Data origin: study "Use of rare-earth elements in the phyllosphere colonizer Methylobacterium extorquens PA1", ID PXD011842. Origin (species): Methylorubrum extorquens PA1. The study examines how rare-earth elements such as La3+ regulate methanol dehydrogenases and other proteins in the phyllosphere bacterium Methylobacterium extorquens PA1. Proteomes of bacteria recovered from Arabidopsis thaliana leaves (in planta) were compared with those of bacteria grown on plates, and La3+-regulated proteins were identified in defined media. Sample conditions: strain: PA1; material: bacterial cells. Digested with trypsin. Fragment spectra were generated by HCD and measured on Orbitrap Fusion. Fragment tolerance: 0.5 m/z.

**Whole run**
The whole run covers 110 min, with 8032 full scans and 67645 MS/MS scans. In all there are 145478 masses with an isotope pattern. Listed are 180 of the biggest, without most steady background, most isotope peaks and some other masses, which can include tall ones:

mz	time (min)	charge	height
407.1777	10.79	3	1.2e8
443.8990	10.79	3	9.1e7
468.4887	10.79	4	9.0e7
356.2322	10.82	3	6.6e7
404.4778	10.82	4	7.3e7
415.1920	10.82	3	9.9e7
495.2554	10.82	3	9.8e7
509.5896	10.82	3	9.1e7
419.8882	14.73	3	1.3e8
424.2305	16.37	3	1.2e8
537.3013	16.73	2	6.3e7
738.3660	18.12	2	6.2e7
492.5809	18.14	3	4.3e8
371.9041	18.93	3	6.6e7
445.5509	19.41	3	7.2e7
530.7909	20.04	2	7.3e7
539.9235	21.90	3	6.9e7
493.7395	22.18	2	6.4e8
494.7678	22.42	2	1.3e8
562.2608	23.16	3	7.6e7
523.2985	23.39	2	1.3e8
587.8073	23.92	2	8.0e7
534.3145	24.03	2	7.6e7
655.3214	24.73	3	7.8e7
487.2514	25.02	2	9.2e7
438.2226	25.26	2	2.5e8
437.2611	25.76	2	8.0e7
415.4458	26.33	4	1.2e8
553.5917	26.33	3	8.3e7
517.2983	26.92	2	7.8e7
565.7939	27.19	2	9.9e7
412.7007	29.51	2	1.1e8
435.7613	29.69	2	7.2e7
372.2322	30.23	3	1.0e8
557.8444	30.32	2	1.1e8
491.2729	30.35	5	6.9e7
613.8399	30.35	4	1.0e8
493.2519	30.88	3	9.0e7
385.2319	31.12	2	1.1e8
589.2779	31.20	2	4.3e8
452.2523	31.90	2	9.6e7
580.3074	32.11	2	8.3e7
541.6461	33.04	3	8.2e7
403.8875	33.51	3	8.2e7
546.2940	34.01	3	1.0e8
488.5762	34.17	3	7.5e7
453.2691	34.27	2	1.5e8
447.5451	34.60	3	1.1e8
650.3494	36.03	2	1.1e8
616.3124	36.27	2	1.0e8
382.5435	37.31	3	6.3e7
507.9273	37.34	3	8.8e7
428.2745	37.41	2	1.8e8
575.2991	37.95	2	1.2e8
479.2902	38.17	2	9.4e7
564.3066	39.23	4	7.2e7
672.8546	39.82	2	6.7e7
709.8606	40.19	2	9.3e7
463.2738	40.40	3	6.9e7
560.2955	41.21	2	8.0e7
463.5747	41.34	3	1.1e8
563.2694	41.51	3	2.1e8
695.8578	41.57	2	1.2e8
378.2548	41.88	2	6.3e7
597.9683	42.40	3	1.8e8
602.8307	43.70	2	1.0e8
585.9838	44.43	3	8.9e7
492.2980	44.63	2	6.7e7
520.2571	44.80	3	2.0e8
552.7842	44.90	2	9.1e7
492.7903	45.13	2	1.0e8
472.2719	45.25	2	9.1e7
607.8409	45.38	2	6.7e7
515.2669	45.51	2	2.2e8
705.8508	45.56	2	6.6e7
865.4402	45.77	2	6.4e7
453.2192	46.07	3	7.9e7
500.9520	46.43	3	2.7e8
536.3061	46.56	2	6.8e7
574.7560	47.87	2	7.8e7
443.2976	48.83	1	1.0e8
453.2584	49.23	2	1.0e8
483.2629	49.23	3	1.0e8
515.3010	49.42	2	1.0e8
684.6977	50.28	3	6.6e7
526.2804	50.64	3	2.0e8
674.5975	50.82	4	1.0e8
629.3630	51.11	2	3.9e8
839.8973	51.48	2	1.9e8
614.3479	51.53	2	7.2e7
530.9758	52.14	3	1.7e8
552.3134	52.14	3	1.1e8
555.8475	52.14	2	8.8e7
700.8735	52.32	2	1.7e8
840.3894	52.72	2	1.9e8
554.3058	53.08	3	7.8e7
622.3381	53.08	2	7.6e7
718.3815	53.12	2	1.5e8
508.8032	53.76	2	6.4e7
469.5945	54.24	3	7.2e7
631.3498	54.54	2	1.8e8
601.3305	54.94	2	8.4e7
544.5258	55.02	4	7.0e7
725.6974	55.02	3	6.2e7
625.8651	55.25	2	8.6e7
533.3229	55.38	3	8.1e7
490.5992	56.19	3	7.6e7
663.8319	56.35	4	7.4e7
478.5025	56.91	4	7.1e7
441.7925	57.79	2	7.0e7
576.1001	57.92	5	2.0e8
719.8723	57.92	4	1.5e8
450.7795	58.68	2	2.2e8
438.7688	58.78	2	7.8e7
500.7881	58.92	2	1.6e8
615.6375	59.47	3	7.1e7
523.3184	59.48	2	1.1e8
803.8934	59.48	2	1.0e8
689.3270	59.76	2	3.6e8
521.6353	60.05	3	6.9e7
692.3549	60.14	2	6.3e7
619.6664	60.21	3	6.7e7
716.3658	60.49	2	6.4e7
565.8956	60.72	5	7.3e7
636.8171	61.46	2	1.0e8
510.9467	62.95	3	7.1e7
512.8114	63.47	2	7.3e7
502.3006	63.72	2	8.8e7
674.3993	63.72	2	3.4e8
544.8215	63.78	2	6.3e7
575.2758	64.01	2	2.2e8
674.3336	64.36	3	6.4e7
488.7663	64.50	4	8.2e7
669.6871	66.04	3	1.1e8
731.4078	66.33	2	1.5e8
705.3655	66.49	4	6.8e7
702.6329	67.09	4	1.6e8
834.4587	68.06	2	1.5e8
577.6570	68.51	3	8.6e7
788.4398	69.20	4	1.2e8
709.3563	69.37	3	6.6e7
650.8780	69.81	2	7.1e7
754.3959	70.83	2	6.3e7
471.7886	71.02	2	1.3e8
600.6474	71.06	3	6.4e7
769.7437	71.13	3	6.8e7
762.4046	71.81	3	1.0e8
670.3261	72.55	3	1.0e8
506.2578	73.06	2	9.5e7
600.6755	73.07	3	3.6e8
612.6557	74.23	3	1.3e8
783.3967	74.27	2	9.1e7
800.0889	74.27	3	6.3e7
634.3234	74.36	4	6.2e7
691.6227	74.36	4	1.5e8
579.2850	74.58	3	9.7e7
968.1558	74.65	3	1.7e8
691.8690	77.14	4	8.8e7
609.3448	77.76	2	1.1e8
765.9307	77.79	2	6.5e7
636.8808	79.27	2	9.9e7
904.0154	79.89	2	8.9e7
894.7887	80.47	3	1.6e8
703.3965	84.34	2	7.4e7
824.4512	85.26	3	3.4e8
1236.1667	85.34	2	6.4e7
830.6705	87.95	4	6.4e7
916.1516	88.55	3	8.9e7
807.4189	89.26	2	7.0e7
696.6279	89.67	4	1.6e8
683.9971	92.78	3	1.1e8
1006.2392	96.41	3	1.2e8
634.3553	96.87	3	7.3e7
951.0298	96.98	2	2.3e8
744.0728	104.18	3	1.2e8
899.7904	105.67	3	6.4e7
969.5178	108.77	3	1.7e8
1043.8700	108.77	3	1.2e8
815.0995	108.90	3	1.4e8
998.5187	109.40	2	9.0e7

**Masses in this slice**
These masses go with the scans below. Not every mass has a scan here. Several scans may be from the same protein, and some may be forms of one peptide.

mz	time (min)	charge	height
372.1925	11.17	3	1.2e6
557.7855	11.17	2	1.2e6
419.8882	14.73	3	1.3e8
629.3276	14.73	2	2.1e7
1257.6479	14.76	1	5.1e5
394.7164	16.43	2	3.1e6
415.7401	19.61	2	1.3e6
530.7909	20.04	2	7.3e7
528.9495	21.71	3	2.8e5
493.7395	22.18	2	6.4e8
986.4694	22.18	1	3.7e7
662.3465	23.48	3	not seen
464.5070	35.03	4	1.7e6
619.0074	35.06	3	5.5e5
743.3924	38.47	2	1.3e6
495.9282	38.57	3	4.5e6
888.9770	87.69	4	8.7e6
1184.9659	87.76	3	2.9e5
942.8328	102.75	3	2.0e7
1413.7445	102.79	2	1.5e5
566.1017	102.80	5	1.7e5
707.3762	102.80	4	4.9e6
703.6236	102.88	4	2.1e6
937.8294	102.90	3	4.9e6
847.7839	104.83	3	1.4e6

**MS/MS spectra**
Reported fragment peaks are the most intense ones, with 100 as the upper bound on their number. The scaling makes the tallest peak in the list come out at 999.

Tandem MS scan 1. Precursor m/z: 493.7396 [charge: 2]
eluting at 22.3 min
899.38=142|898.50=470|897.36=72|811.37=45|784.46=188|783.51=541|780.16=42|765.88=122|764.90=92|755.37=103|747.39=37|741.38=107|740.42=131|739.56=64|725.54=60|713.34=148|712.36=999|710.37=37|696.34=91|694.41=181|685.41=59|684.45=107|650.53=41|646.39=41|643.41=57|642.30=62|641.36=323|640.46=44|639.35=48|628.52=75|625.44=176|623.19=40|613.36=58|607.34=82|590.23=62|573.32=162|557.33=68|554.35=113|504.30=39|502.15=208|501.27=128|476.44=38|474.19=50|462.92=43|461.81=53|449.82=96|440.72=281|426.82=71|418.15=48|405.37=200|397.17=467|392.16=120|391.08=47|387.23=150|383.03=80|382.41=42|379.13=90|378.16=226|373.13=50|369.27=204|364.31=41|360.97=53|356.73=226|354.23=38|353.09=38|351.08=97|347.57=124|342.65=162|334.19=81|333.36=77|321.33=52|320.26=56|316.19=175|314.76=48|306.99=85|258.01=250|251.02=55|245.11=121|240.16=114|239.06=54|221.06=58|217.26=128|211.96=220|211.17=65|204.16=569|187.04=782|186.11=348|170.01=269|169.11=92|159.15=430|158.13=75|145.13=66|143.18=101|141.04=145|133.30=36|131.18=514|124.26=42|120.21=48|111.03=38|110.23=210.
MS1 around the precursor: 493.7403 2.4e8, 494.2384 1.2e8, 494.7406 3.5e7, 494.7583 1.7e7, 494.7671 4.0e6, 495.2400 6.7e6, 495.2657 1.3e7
Peak annotations: y2 +NA 204.16 | b2 +SA 159.15 | b4 +TH 397.17 | b6 +PF 641.36 | b7 +A 712.36 | b8 +A 783.51 | y2-18 186.11 | y6-17 573.32 | y7-17 710.37 | b2-18 141.04 | b7-18 694.41 | a2 131.18 | a4 369.27 | a6 613.36 | H immonium 110.23 | F immonium 120.21 | b6 13C 642.30 | b7 13C 713.34 | b8 13C 784.46
Proposed sequence: SATHPFAANA
How sure: confident
From: 5,6,7,8-tetrahydromethanopterin hydro-lyase (Mchl_2169, B7KXE2, Methylorubrum extorquens)

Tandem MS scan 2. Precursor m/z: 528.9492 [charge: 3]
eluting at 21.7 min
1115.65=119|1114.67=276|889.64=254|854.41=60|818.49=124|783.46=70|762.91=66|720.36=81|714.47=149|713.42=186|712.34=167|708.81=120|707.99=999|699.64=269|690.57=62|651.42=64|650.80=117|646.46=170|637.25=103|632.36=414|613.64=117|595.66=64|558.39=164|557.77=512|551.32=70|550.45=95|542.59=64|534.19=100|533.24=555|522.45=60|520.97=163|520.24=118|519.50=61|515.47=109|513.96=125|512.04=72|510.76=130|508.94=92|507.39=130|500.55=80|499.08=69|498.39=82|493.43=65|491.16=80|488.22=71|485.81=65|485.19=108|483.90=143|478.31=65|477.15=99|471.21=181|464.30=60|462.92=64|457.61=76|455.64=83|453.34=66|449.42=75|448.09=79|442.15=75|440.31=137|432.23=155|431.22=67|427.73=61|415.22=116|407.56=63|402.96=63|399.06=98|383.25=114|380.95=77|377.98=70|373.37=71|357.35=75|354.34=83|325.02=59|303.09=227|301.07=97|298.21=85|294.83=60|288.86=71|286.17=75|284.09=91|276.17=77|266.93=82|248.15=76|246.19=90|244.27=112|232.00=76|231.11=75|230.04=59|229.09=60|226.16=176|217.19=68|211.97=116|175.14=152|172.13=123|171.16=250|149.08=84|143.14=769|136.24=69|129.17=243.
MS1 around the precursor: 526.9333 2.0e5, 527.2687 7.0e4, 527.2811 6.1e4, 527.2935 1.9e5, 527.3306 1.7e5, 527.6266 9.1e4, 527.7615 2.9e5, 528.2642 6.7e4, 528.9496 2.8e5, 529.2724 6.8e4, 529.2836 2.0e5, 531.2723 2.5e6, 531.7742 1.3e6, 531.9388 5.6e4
Peak annotations: y1 +R 175.14 | y2 +Q 303.09 | y3 +E 432.23 | y4 +T 533.24 | y5 +V 632.36 | y7 +SV 818.49 | y8 +A 889.64 | y10 +PK 1114.67 | y10^2+ 557.77 | y12^2+ +GE 650.80 | y13^2+ +N 707.99 | b2 +AV 171.16 | b5 +NGE 471.21 | b9 854.41 | b9^2+ 427.73 | b10^2+ +V 477.15 | y2-17 286.17 | y6-18 713.42 | a2 143.14 | y3-17 or y11^3+ 415.22 | y4 13C 534.19 | y10 13C 1115.65
Proposed sequence: AVNGEPKASVVTEQR
How sure: confident
From: 5,6,7,8-tetrahydromethanopterin hydro-lyase (Mchl_2169, B7KXE2, Methylorubrum extorquens)

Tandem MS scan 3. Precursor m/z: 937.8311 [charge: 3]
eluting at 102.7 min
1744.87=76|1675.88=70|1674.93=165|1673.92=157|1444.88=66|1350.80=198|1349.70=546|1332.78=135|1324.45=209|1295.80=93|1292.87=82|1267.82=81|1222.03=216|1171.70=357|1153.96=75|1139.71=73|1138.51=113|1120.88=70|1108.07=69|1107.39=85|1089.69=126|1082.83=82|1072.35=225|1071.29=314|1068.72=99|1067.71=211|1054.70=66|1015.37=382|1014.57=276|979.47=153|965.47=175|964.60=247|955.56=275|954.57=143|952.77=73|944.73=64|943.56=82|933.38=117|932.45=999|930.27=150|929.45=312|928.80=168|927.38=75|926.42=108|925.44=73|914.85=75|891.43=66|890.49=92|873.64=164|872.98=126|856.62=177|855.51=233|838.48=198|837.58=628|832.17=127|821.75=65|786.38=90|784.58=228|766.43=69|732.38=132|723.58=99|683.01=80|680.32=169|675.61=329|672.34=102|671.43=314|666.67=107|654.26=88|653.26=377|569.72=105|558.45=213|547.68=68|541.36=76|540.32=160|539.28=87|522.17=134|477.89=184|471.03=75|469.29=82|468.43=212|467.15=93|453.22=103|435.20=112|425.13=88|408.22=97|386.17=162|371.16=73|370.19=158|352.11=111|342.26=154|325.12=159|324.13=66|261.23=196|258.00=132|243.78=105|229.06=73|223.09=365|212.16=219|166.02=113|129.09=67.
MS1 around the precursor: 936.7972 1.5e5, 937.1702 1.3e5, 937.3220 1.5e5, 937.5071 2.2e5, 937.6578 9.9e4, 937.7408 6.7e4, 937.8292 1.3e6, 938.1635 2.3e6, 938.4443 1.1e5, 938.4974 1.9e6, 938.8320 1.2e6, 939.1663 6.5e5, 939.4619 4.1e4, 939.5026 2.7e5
Peak annotations: y2 +NK 261.23 | y3 +F 408.22 | y4 +M 539.28 | y8 964.60 | y11 +PC(cam)K 1349.70 | y14 +PNL 1673.92 | y14^2+ 837.58 | y15 +A 1744.87 | y15^2+ 872.98 | y16^2+ +I 929.45 | y17^2+ +V 979.47 | y17^3+ 653.26 | y18^2+ +A 1014.57 | y19^2+ +L 1071.29 | y22^2+ +TSL 1222.03 | b1 +(fo)-H 166.02 | b2 +G 223.09 | b3 +F 370.19 | b5 +TS 558.45 | b6 +L 671.43 | b7 +L 784.58 | b8 +A 855.51 | b9 +V 954.57 | b9^2+ 477.89 | b10 +I 1067.71 | b13^2+ +APN 675.61 | y1-18 129.09 | b4-18 453.22 | b5-18 540.32 | b7-18 766.43 | b11-18 1120.88 | a3 342.26 | y11-17 or b13-17 1332.78 | b5-18 13C 541.36 | b6 13C 672.34 | y8 13C 965.47 | b10 13C 1068.72 | y11 13C 1350.80 | y14 13C 1674.93
Proposed sequence: (fo)-HGFTSLLAVIAPNLPC(cam)KPNTLMFNK
How sure: probable
From: 5,6,7,8-tetrahydromethanopterin hydro-lyase (Mchl_2169, B7KXE2, Methylorubrum extorquens)

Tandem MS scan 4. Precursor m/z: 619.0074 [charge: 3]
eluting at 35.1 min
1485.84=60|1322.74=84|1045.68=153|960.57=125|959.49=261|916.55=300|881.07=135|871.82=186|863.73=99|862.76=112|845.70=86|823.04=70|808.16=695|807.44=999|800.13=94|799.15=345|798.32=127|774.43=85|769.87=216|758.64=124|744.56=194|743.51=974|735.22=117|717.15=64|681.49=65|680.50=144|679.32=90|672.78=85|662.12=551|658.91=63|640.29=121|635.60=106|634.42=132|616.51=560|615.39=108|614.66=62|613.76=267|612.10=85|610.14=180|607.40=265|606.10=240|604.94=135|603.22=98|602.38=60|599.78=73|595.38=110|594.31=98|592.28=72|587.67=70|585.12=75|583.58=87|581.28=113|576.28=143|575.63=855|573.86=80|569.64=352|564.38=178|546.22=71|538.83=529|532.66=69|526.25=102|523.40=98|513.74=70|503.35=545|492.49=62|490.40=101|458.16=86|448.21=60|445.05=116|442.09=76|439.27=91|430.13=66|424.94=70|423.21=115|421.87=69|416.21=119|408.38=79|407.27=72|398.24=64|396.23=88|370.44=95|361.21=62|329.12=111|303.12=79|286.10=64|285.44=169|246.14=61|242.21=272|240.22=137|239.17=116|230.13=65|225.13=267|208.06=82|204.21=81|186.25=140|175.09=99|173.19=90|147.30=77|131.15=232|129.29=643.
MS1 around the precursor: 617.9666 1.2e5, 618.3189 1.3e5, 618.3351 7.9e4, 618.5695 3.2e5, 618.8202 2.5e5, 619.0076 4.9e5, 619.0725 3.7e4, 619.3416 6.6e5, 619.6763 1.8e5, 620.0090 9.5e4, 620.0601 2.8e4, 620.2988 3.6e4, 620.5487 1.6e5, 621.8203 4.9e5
Peak annotations: y1 +R 175.09 | y2 +Q 303.12 | y3 +I 416.21 | y4 +S 503.35 | y5 +L 616.51 | y6 +K 744.56 | y7 +T 845.70 | y7^2+ 423.21 | y8 +A 916.55 | y9 +E 1045.68 | y9^2+ 523.40 | y10^2+ +Y 604.94 | y11 +N 1322.74 | y11^2+ 662.12 | y12 +Y 1485.84 | y12^2+ 743.51 | y13^2+ +K 807.44 | y13^3+ 538.83 | y14^2+ +Q 871.82 | b2 +IQ 242.21 | b3 +K 370.44 | y2-17 286.10 | b2-17 225.13
Proposed sequence: IQKYNYEATKLSIQR
How sure: confident
From: 5,6,7,8-tetrahydromethanopterin hydro-lyase (Mchl_2169, B7KXE2, Methylorubrum extorquens)

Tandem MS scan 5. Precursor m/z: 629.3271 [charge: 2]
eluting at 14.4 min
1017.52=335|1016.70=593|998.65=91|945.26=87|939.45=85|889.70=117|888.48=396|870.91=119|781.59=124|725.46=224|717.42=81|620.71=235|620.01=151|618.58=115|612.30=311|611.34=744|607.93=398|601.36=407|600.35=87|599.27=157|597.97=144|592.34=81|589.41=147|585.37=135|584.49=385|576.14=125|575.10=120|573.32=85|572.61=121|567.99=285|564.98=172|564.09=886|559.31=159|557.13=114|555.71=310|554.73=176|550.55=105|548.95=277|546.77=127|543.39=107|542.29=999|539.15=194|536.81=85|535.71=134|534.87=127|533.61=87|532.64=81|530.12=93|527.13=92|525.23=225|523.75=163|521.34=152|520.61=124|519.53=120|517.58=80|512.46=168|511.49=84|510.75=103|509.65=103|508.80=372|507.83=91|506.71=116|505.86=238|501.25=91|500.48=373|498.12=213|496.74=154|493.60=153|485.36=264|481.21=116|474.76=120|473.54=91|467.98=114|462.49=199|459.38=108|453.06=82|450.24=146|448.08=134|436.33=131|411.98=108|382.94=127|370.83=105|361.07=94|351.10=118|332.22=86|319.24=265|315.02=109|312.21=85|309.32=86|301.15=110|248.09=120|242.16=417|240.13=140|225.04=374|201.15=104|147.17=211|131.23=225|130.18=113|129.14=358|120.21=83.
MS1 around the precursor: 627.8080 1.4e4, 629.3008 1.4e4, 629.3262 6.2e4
Compared with scan 4, the neutral mass is about 597.36 Da lighter. Shared peaks include that scan's b2. Moved by the same mass, divided by the ion's charge: that scan's y6 to 147.17 (y1 here), y8 to 319.24 (y3 here), y11 to 725.46 (y6 here), y12 to 888.48 (y7 here), y13^2+ to 508.80 (y8^2+ here).
Peak annotations: y1 +K 147.17 | y3 +AT 319.24 | y5 +YE 611.34 | y6 +N 725.46 | y7 +Y 888.48 | y8 +K 1016.70 | y8^2+ 508.80 | b2 +IQ 242.16 | b7 939.45 | y1-18 129.14 | y5 13C 612.30 | y8 13C 1017.52
Proposed sequence: IQKYNYEATK
How sure: confident
From: 5,6,7,8-tetrahydromethanopterin hydro-lyase (Mchl_2169, B7KXE2, Methylorubrum extorquens)

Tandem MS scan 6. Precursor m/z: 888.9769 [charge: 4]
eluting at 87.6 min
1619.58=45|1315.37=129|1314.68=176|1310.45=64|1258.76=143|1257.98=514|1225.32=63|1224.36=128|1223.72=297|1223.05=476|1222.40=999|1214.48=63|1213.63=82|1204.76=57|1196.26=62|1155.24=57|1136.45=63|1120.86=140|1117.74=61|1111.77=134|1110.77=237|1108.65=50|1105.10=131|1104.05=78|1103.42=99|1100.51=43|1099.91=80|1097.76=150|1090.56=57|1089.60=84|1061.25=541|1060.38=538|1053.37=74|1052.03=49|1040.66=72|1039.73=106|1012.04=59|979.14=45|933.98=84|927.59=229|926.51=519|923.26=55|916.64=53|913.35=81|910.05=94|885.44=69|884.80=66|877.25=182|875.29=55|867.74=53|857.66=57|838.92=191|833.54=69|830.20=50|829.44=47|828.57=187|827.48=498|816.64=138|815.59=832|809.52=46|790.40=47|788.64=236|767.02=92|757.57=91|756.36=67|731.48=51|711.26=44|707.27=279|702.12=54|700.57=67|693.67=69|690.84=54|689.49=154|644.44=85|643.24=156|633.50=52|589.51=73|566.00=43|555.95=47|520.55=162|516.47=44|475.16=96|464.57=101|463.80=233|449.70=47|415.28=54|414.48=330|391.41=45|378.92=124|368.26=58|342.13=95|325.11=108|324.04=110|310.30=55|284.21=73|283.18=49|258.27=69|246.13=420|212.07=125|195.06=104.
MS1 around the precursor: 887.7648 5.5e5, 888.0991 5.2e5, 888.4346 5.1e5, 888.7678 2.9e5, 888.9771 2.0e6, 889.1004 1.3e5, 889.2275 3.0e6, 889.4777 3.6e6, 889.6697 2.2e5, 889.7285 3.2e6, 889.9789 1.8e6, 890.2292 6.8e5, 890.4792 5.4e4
Peak annotations: y2 +AR 246.13 | y4 +ND 475.16 | y6 +TI 689.49 | y7 +V 788.64 | y8 +K 916.64 | y10^2+ +FN 589.51 | y18^2+ 1060.38 | y18^3+ 707.27 | y21^2+ +PNL 1222.40 | y21^3+ 815.59 | y22^2+ +A 1257.98 | y22^3+ 838.92 | y23^2+ +I 1314.68 | b2 +HG 195.06 | b3 +F 342.13 | b6 +TSL 643.24 | b7 +L 756.36 | b7^2+ 378.92 | b8 +A 827.48 | b8^2+ 414.48 | b9 +V 926.51 | b9^2+ 463.80 | b10 +I 1039.73 | b10^2+ 520.55 | b11 +A 1110.77 | b11^2+ 555.95 | b30^3+ 1103.42 | b3-18 324.04 | b8 13C 828.57 | b9 13C 927.59 | b10 13C 1040.66 | b11 13C 1111.77
Proposed sequence: HGFTSLLAVIAPNLPC(cam)KPNTLMFNKVTINDAR
How sure: confident
From: 5,6,7,8-tetrahydromethanopterin hydro-lyase (Mchl_2169, B7KXE2, Methylorubrum extorquens)

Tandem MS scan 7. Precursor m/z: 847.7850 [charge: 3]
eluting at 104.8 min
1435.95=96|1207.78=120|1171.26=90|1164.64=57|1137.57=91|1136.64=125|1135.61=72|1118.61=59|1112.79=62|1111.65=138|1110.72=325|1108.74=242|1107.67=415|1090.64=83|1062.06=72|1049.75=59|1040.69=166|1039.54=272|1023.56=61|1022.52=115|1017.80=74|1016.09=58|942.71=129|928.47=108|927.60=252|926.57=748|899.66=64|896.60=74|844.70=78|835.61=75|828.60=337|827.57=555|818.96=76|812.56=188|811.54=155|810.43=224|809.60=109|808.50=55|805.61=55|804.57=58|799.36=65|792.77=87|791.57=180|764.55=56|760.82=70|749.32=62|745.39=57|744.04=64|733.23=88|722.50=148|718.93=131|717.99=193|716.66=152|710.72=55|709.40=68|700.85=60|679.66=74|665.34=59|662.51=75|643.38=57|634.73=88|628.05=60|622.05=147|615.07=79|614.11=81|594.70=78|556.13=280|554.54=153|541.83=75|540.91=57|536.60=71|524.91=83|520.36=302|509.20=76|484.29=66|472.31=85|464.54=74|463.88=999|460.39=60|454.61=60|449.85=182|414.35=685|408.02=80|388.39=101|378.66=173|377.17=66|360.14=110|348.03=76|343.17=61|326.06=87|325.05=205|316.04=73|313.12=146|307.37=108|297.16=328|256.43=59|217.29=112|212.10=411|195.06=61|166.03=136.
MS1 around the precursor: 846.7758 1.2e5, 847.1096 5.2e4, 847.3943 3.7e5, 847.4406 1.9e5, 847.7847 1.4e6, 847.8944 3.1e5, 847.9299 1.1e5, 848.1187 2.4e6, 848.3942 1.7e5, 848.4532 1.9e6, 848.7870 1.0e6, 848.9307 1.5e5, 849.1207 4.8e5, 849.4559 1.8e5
Against scan 6, the neutral mass is about 1011.55 Da lighter. Shared peaks include scan 6's b8, b8^2+, b9, b9^2+, b10, b10^2+, b11 and b11^2+. Moved by the same mass, divided by the ion's charge: scan 6's y18^2+ to 554.54 (y9^2+ here), y21^2+ to 716.66 (y12^2+ here), y23^2+ to 808.50 (y14^2+ here).
Peak annotations: y1 +F 166.03 | y2 +M 297.16 | y6 722.50 | y9 +PC(cam)K 1107.67 | y9^2+ 554.54 | y12^2+ +PNL 716.66 | y14^2+ +IA 808.50 | b2 +HG 195.06 | b6 643.38 | b8 +LA 827.57 | b8^2+ 414.35 | b9 +V 926.57 | b9^2+ 463.88 | b10 +I 1039.54 | b10^2+ 520.36 | b11 +A 1110.72 | b11^2+ 556.13 | b12 +P 1207.78 | b14^2+ +NL 717.99 | b19^2+ 1016.09 | y9-17 1090.64 | b8 13C 828.60 | b9 13C 927.60 | b10 13C 1040.69 | y9 13C 1108.74 | b11 13C 1111.65
Proposed sequence: HGFTSLLAVIAPNLPC(cam)KPNTLMF
How sure: confident
From: 5,6,7,8-tetrahydromethanopterin hydro-lyase (Mchl_2169, B7KXE2, Methylorubrum extorquens)

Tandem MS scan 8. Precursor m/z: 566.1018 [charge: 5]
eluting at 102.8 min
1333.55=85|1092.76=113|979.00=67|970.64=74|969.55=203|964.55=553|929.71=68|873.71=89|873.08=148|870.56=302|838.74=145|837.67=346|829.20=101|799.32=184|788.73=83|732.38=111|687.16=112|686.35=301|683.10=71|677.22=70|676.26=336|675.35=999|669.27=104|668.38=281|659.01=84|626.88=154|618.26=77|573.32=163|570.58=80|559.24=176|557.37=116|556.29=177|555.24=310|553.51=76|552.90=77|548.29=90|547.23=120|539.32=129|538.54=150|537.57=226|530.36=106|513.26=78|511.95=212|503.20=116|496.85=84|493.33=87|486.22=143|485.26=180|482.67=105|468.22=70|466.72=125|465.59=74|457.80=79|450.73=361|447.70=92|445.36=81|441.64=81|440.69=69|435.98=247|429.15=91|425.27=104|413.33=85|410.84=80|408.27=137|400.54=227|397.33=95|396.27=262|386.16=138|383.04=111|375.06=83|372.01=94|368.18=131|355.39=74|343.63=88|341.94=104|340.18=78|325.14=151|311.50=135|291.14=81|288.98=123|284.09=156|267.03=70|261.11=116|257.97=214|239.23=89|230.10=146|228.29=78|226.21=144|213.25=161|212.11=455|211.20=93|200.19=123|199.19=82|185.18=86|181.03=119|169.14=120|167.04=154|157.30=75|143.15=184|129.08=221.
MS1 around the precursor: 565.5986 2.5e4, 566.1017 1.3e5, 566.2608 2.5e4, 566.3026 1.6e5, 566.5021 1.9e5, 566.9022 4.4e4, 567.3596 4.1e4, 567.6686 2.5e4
Against scan 3, this peptide measures about 15.00 Da heavier. Recurring here: scan 3's y2, y3, y4, y8, y14^2+, y15^2+, y16^2+ and y17^2+. Moved by the same mass: scan 3's b1 to 181.03, b5 to 573.32, b6 to 686.35, b8 to 870.56, b9 to 969.55.
Peak annotations: y2 +NK 261.11 | y3 +F 408.27 | y4 +M 539.32 | y8 964.55 | y9 +K 1092.76 | y10^2+ +C(cam) 626.88 | y11^2+ +P 675.35 | y14^2+ +PNL 837.67 | y15^2+ +A 873.08 | y16^2+ +I 929.71 | y17^2+ +V 979.00 | b1 +(carb)-H 181.03 | b5 573.32 | b6 +L 686.35 | b7^2+ +L 400.54 | b8 +A 870.56 | b8^2+ 435.98 | b9 +V 969.55 | b9^2+ 485.26 | b13^2+ 683.10 | b4-18 468.22 | b5-18 555.24 | b6-18 668.38 | b6-18 13C 669.27 | b6 13C 687.16 | b9 13C 970.64
Proposed sequence: (carb)-HGFTSLLAVIAPNLPC(cam)KPNTLMFNK
How sure: probable
From: 5,6,7,8-tetrahydromethanopterin hydro-lyase (Mchl_2169, B7KXE2, Methylorubrum extorquens)

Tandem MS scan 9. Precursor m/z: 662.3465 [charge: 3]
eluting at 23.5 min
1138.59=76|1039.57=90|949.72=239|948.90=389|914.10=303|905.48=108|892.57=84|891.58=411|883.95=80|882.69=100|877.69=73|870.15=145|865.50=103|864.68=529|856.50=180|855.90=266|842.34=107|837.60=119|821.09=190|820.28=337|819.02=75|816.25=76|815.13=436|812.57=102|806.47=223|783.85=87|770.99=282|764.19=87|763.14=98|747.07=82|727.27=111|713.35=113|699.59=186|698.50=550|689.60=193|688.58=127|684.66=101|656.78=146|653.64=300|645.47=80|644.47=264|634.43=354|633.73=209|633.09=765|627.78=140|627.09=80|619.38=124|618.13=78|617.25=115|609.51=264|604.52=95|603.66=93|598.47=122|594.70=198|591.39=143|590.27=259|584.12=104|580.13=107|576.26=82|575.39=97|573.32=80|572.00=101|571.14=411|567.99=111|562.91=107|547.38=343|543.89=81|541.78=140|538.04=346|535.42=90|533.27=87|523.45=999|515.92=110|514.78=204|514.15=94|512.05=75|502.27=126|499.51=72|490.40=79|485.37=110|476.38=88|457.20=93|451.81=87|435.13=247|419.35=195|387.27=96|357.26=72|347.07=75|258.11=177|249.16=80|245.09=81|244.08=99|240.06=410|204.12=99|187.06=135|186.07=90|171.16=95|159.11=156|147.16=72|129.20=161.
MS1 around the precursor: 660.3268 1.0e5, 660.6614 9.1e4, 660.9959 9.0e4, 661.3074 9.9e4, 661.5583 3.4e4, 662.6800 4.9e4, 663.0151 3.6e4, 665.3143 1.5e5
Peak annotations: y2 +NA 204.12 | y6 590.27 | y7 +H 727.27 | y15^2+ 815.13 | y16^2+ +V 864.68 | y17^2+ +V 914.10 | b2 +AS 159.11 | b3 +V 258.11 | b4 +V 357.26 | b13^2+ 698.50 | b14^2+ +P 747.07 | b15^2+ +F 820.28 | b15^3+ 547.38 | b16^3+ +A 571.14 | b17^2+ +A 891.58 | b18^2+ +N 948.90 | y2-18 186.07 | y2-17 187.06 | b3-18 240.06 | b10^2+ or y15^3+ 543.89
Proposed sequence: ASVVTEQRKSATHPFAANA
How sure: confident
From: 5,6,7,8-tetrahydromethanopterin hydro-lyase (Mchl_2169, B7KXE2, Methylorubrum extorquens)

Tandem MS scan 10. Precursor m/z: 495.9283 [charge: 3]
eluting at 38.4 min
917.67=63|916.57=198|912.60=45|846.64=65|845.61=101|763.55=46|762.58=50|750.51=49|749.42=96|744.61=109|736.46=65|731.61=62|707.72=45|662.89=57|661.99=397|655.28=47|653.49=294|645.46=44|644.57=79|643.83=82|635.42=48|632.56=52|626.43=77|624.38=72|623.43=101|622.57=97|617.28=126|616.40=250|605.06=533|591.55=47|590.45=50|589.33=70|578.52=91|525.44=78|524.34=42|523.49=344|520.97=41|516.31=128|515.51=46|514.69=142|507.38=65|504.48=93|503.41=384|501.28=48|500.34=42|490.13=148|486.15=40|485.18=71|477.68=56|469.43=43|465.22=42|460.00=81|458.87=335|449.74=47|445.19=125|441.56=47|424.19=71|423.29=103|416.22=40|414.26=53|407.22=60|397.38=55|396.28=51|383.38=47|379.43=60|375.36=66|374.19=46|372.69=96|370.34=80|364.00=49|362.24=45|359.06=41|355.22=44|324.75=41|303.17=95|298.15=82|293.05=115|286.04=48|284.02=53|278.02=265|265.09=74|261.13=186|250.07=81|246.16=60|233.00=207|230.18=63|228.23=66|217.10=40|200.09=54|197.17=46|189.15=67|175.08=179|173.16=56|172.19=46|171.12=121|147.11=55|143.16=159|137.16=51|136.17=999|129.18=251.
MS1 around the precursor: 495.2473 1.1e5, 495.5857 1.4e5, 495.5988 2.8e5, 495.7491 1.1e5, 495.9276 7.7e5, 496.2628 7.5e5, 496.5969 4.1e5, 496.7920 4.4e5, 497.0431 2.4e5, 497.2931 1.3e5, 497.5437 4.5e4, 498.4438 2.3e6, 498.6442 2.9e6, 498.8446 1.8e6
Against scan 4, the neutral mass is about 369.24 Da lighter. Shared peaks include that scan's y4, y5, y6, y7, y8, y9^2+, y10^2+ and y11^2+.
Peak annotations: y1 +R 175.08 | y2 +Q 303.17 | y3 +I 416.22 | y4 +S 503.41 | y5 +L 616.40 | y6 +K 744.61 | y6^2+ 372.69 | y7 +T 845.61 | y8 +A 916.57 | y8^2+ 458.87 | y9^2+ +E 523.49 | y10^2+ +Y 605.06 | y11^2+ +N 661.99 | b2 +YN 278.02 | b2-17 261.13 | a2 250.07 | y7^2+ or b3-18 423.29 | prec-18^3+ 490.13 | Y immonium 136.17 | y4 13C 504.48 | y5 13C 617.28 | y7 13C 846.64 | y8 13C 917.67
Proposed sequence: YNYEATKLSIQR
How sure: confident
From: 5,6,7,8-tetrahydromethanopterin hydro-lyase (Mchl_2169, B7KXE2, Methylorubrum extorquens)

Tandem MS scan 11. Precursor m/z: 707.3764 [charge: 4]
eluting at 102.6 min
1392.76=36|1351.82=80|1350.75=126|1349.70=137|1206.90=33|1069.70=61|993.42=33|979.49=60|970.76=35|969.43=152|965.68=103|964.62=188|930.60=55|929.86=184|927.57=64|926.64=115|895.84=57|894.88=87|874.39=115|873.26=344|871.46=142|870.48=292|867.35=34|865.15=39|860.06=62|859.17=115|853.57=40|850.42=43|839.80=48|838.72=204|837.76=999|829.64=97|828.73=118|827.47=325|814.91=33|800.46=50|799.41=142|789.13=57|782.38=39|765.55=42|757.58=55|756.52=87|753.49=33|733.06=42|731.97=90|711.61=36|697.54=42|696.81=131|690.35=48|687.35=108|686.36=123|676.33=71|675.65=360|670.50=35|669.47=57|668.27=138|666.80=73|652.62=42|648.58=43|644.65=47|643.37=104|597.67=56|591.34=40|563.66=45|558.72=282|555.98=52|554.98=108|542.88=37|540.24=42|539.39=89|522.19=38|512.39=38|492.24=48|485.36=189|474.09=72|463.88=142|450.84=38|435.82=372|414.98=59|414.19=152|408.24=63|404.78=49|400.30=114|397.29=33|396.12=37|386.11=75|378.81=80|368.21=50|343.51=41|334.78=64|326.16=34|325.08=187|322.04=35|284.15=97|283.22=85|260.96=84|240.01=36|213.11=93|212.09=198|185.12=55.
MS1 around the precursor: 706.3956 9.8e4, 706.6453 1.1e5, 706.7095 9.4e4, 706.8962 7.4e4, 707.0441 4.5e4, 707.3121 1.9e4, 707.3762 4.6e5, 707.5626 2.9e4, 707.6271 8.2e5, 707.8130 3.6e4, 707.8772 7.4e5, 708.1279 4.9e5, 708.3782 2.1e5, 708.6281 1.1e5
Peak annotations: nothing assigned
Proposed sequence: no peptide assigned

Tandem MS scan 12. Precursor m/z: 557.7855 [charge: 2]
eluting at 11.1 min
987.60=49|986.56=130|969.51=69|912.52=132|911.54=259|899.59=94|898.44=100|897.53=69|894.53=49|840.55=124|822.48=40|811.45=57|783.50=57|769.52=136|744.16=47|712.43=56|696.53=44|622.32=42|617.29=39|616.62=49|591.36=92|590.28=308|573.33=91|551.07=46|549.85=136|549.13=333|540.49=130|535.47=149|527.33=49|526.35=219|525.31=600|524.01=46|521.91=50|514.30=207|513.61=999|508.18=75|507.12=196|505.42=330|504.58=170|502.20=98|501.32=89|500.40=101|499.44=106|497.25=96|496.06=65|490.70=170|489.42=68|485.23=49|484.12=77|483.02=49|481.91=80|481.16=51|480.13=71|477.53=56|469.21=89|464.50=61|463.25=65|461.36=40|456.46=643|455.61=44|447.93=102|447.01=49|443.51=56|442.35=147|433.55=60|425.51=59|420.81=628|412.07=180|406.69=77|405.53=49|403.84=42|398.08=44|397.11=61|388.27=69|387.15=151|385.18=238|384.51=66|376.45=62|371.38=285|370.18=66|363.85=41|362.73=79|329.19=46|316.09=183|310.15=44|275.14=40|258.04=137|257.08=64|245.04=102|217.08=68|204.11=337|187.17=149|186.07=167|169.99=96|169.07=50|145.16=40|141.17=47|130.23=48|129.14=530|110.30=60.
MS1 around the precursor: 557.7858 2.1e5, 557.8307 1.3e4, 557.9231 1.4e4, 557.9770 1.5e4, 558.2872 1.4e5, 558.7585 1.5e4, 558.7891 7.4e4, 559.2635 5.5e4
Compared with scan 1, the neutral mass is about 128.09 Da heavier. Shared peaks include that scan's y2. Shifted by that mass: that scan's b4 to 525.31 (b5 here), b6 to 769.52 (b7 here), b7 to 840.55 (b8 here), b8 to 911.54 (b9 here).
Peak annotations: y2 +NA 204.11 | y3 +A 275.14 | y6 +PFA 590.28 | y10 986.56 | b5 525.31 | b6 +P 622.32 | b7 +F 769.52 | b8 +A 840.55 | b8^2+ 420.81 | b9 +A 911.54 | b9^2+ 456.46 | b10^2+ +N 513.61 | y2-18 186.07 | y3-17 258.04 | y4-17 329.19 | y6-17 573.33 | y8-17 811.45 | y10-17 969.51 | b4-18 370.18 | b4-17 371.38 | b8-18 822.48 | b9-17 894.53 | prec-18^2+ 549.13 | b5 13C 526.35 | y6 13C 591.36 | b9 13C 912.52 | y10 13C 987.60
Proposed sequence: KSATHPFAANA
How sure: confident
From: 5,6,7,8-tetrahydromethanopterin hydro-lyase (Mchl_2169, B7KXE2, Methylorubrum extorquens)

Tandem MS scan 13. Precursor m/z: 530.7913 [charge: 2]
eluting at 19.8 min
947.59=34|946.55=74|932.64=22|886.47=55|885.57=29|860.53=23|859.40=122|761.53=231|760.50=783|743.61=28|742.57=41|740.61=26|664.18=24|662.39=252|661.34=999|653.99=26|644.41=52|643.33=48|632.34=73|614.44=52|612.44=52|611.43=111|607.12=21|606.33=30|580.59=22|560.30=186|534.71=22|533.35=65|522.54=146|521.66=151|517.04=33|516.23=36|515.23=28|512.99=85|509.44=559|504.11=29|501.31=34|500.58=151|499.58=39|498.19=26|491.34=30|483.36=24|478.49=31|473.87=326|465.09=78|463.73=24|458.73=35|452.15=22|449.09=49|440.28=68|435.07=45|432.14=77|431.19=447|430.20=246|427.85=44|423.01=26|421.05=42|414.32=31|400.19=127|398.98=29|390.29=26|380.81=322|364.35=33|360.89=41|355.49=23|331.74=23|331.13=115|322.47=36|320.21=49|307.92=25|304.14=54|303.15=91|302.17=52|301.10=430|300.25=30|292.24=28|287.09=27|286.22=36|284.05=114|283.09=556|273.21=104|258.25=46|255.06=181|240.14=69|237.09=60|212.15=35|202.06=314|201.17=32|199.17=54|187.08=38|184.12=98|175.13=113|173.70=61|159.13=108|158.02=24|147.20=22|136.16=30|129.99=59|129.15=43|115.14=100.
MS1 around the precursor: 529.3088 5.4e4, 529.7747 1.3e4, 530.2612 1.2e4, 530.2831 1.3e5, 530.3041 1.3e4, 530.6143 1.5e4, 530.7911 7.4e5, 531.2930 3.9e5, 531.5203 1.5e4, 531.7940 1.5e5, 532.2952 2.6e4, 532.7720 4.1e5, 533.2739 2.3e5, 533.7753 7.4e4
Peak annotations: y1 +K 147.20 | y2 +R 303.15 | y3 +Q 431.19 | y4 +E 560.30 | y5 +T 661.34 | y5^2+ 331.13 | y6 +V 760.50 | y6^2+ 380.81 | y7 +V 859.40 | y7^2+ 430.20 | y8 +S 946.55 | y8^2+ 473.87 | b1 +(carb)-A 115.14 | b2 +S 202.06 | b3 +V 301.10 | b4 +V 400.19 | b5 +T 501.31 | y5-18 643.33 | b2-18 184.12 | b3-18 283.09 | a3 273.21 | prec-18^2+ 521.66 | y3 13C 432.14 | y5 13C 662.39 | y6 13C 761.53 | y7 13C 860.53 | y8 13C 947.59
Proposed sequence: (carb)-ASVVTEQRK
How sure: probable
From: 5,6,7,8-tetrahydromethanopterin hydro-lyase (Mchl_2169, B7KXE2, Methylorubrum extorquens)

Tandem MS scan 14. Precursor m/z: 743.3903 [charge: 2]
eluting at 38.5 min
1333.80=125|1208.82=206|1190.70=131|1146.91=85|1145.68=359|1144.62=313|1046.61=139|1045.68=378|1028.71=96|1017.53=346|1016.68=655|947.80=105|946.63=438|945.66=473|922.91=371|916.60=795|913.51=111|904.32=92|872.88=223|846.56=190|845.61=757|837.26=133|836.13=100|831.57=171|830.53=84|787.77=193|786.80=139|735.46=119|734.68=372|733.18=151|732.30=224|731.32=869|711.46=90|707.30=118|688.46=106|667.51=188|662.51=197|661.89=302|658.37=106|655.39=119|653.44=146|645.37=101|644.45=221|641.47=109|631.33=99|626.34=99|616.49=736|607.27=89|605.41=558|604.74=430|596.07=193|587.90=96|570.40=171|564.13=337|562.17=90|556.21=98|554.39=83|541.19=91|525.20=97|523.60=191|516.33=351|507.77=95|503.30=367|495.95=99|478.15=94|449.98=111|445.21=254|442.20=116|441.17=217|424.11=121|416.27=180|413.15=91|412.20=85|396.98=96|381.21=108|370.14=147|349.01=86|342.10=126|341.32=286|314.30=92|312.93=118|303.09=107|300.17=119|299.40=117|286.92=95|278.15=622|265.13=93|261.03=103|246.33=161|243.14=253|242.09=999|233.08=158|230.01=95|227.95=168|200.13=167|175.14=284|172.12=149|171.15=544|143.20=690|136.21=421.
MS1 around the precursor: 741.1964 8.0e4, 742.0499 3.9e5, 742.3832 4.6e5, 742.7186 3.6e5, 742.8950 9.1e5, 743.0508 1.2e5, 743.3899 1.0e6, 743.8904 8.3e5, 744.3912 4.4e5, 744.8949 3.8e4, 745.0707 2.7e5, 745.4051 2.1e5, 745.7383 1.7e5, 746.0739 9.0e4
The same neutral mass as scan 10, in a different charge state and at about the same time. Shared peaks include scan 10's y3, y4, y5, y7, y8, y9^2+, y10^2+ and y11^2+.
Peak annotations: y1 +R 175.14 | y2 +Q 303.09 | y3 +I 416.27 | y4 +S 503.30 | y5 +L 616.49 | y7 +TK 845.61 | y8 +A 916.60 | y9 +E 1045.68 | y9^2+ 523.60 | y10 +Y 1208.82 | y10^2+ 604.74 | y11^2+ +N 661.89 | b2 +YN 278.15 | b3 +Y 441.17 | b4 +E 570.40 | y10-18 1190.70 | b3-17 424.11 | a3 413.15 | prec-18^2+ 734.68 | y7 13C 846.56 | y9 13C 1046.61
Proposed sequence: YNYEATKLSIQR
How sure: confident
From: 5,6,7,8-tetrahydromethanopterin hydro-lyase (Mchl_2169, B7KXE2, Methylorubrum extorquens)

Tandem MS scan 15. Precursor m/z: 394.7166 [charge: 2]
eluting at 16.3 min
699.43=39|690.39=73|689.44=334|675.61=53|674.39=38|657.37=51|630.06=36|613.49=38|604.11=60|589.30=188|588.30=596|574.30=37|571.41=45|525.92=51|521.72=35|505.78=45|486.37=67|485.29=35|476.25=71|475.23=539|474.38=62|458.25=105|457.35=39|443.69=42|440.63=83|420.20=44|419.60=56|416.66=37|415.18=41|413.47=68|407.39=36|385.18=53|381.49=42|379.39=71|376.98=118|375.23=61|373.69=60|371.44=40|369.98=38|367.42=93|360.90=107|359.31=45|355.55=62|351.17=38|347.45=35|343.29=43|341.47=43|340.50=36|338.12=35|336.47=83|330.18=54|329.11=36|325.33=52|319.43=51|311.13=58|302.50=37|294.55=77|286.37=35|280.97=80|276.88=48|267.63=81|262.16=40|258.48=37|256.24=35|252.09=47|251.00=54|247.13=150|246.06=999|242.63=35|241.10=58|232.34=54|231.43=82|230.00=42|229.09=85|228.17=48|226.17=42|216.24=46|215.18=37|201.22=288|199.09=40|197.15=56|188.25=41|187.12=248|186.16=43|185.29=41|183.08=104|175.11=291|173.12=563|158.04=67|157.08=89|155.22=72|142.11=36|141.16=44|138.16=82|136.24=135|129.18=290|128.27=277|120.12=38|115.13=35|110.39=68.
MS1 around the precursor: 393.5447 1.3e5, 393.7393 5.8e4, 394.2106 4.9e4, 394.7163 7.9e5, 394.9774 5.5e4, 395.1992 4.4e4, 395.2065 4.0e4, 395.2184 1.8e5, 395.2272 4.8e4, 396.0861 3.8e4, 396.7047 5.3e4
Against scan 6, this peptide measures about 2764.46 Da lighter. The peaks in common include scan 6's y2, y4 and y6.
Peak annotations: y1 +R 175.11 | y2 +A 246.06 | y4 +ND 475.23 | y5 +I 588.30 | y6 +T 689.44 | b2 +VT 201.22 | y1-18 157.08 | y4-17 458.25 | b2-18 183.08 | a2 173.12 | y2-17 or y4-18^2+ 229.09 | y4 13C 476.25 | y5 13C 589.30 | y6 13C 690.39
Proposed sequence: VTINDAR
How sure: confident
From: 5,6,7,8-tetrahydromethanopterin hydro-lyase (Mchl_2169, B7KXE2, Methylorubrum extorquens)

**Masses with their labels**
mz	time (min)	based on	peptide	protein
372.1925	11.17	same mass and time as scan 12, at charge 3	KSATHPFAANA	5,6,7,8-tetrahydromethanopterin hydro-lyase (B7KXE2)
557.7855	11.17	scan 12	KSATHPFAANA	5,6,7,8-tetrahydromethanopterin hydro-lyase (B7KXE2)
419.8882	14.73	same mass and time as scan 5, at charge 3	IQKYNYEATK	5,6,7,8-tetrahydromethanopterin hydro-lyase (B7KXE2)
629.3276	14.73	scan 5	IQKYNYEATK	5,6,7,8-tetrahydromethanopterin hydro-lyase (B7KXE2)
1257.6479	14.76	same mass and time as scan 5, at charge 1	IQKYNYEATK	5,6,7,8-tetrahydromethanopterin hydro-lyase (B7KXE2)
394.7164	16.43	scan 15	VTINDAR	5,6,7,8-tetrahydromethanopterin hydro-lyase (B7KXE2)
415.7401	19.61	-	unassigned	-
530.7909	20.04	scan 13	(carb)-ASVVTEQRK	5,6,7,8-tetrahydromethanopterin hydro-lyase (B7KXE2)
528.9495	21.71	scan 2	AVNGEPKASVVTEQR	5,6,7,8-tetrahydromethanopterin hydro-lyase (B7KXE2)
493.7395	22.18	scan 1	SATHPFAANA	5,6,7,8-tetrahydromethanopterin hydro-lyase (B7KXE2)
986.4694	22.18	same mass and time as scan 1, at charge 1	SATHPFAANA	5,6,7,8-tetrahydromethanopterin hydro-lyase (B7KXE2)
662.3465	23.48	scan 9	ASVVTEQRKSATHPFAANA	5,6,7,8-tetrahydromethanopterin hydro-lyase (B7KXE2)
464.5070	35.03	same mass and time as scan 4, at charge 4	IQKYNYEATKLSIQR	5,6,7,8-tetrahydromethanopterin hydro-lyase (B7KXE2)
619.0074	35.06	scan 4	IQKYNYEATKLSIQR	5,6,7,8-tetrahydromethanopterin hydro-lyase (B7KXE2)
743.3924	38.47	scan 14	YNYEATKLSIQR	5,6,7,8-tetrahydromethanopterin hydro-lyase (B7KXE2)
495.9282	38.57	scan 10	YNYEATKLSIQR	5,6,7,8-tetrahydromethanopterin hydro-lyase (B7KXE2)
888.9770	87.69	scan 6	HGFTSLLAVIAPNLPC(cam)KPNTLMFNKVTINDAR	5,6,7,8-tetrahydromethanopterin hydro-lyase (B7KXE2)
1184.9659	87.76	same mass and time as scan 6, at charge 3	HGFTSLLAVIAPNLPC(cam)KPNTLMFNKVTINDAR	5,6,7,8-tetrahydromethanopterin hydro-lyase (B7KXE2)
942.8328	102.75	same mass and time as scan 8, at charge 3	(carb)-HGFTSLLAVIAPNLPC(cam)KPNTLMFNK	5,6,7,8-tetrahydromethanopterin hydro-lyase (B7KXE2)
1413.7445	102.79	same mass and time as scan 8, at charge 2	(carb)-HGFTSLLAVIAPNLPC(cam)KPNTLMFNK	5,6,7,8-tetrahydromethanopterin hydro-lyase (B7KXE2)
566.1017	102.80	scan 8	(carb)-HGFTSLLAVIAPNLPC(cam)KPNTLMFNK	5,6,7,8-tetrahydromethanopterin hydro-lyase (B7KXE2)
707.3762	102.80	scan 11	unassigned	-
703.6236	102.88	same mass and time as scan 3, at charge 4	(fo)-HGFTSLLAVIAPNLPC(cam)KPNTLMFNK	5,6,7,8-tetrahydromethanopterin hydro-lyase (B7KXE2)
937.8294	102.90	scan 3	(fo)-HGFTSLLAVIAPNLPC(cam)KPNTLMFNK	5,6,7,8-tetrahydromethanopterin hydro-lyase (B7KXE2)
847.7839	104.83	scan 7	HGFTSLLAVIAPNLPC(cam)KPNTLMF	5,6,7,8-tetrahydromethanopterin hydro-lyase (B7KXE2)

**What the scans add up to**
- Scans 1, 2, 3, 4, 5, 6, 7, 8, 9, 10, 12, 13, 14 and 15: 12 peptides of 5,6,7,8-tetrahydromethanopterin hydro-lyase (Mchl_2169, B7KXE2, Methylorubrum extorquens). These scans cover residues 47-78 and 130-170 of its 170 residues.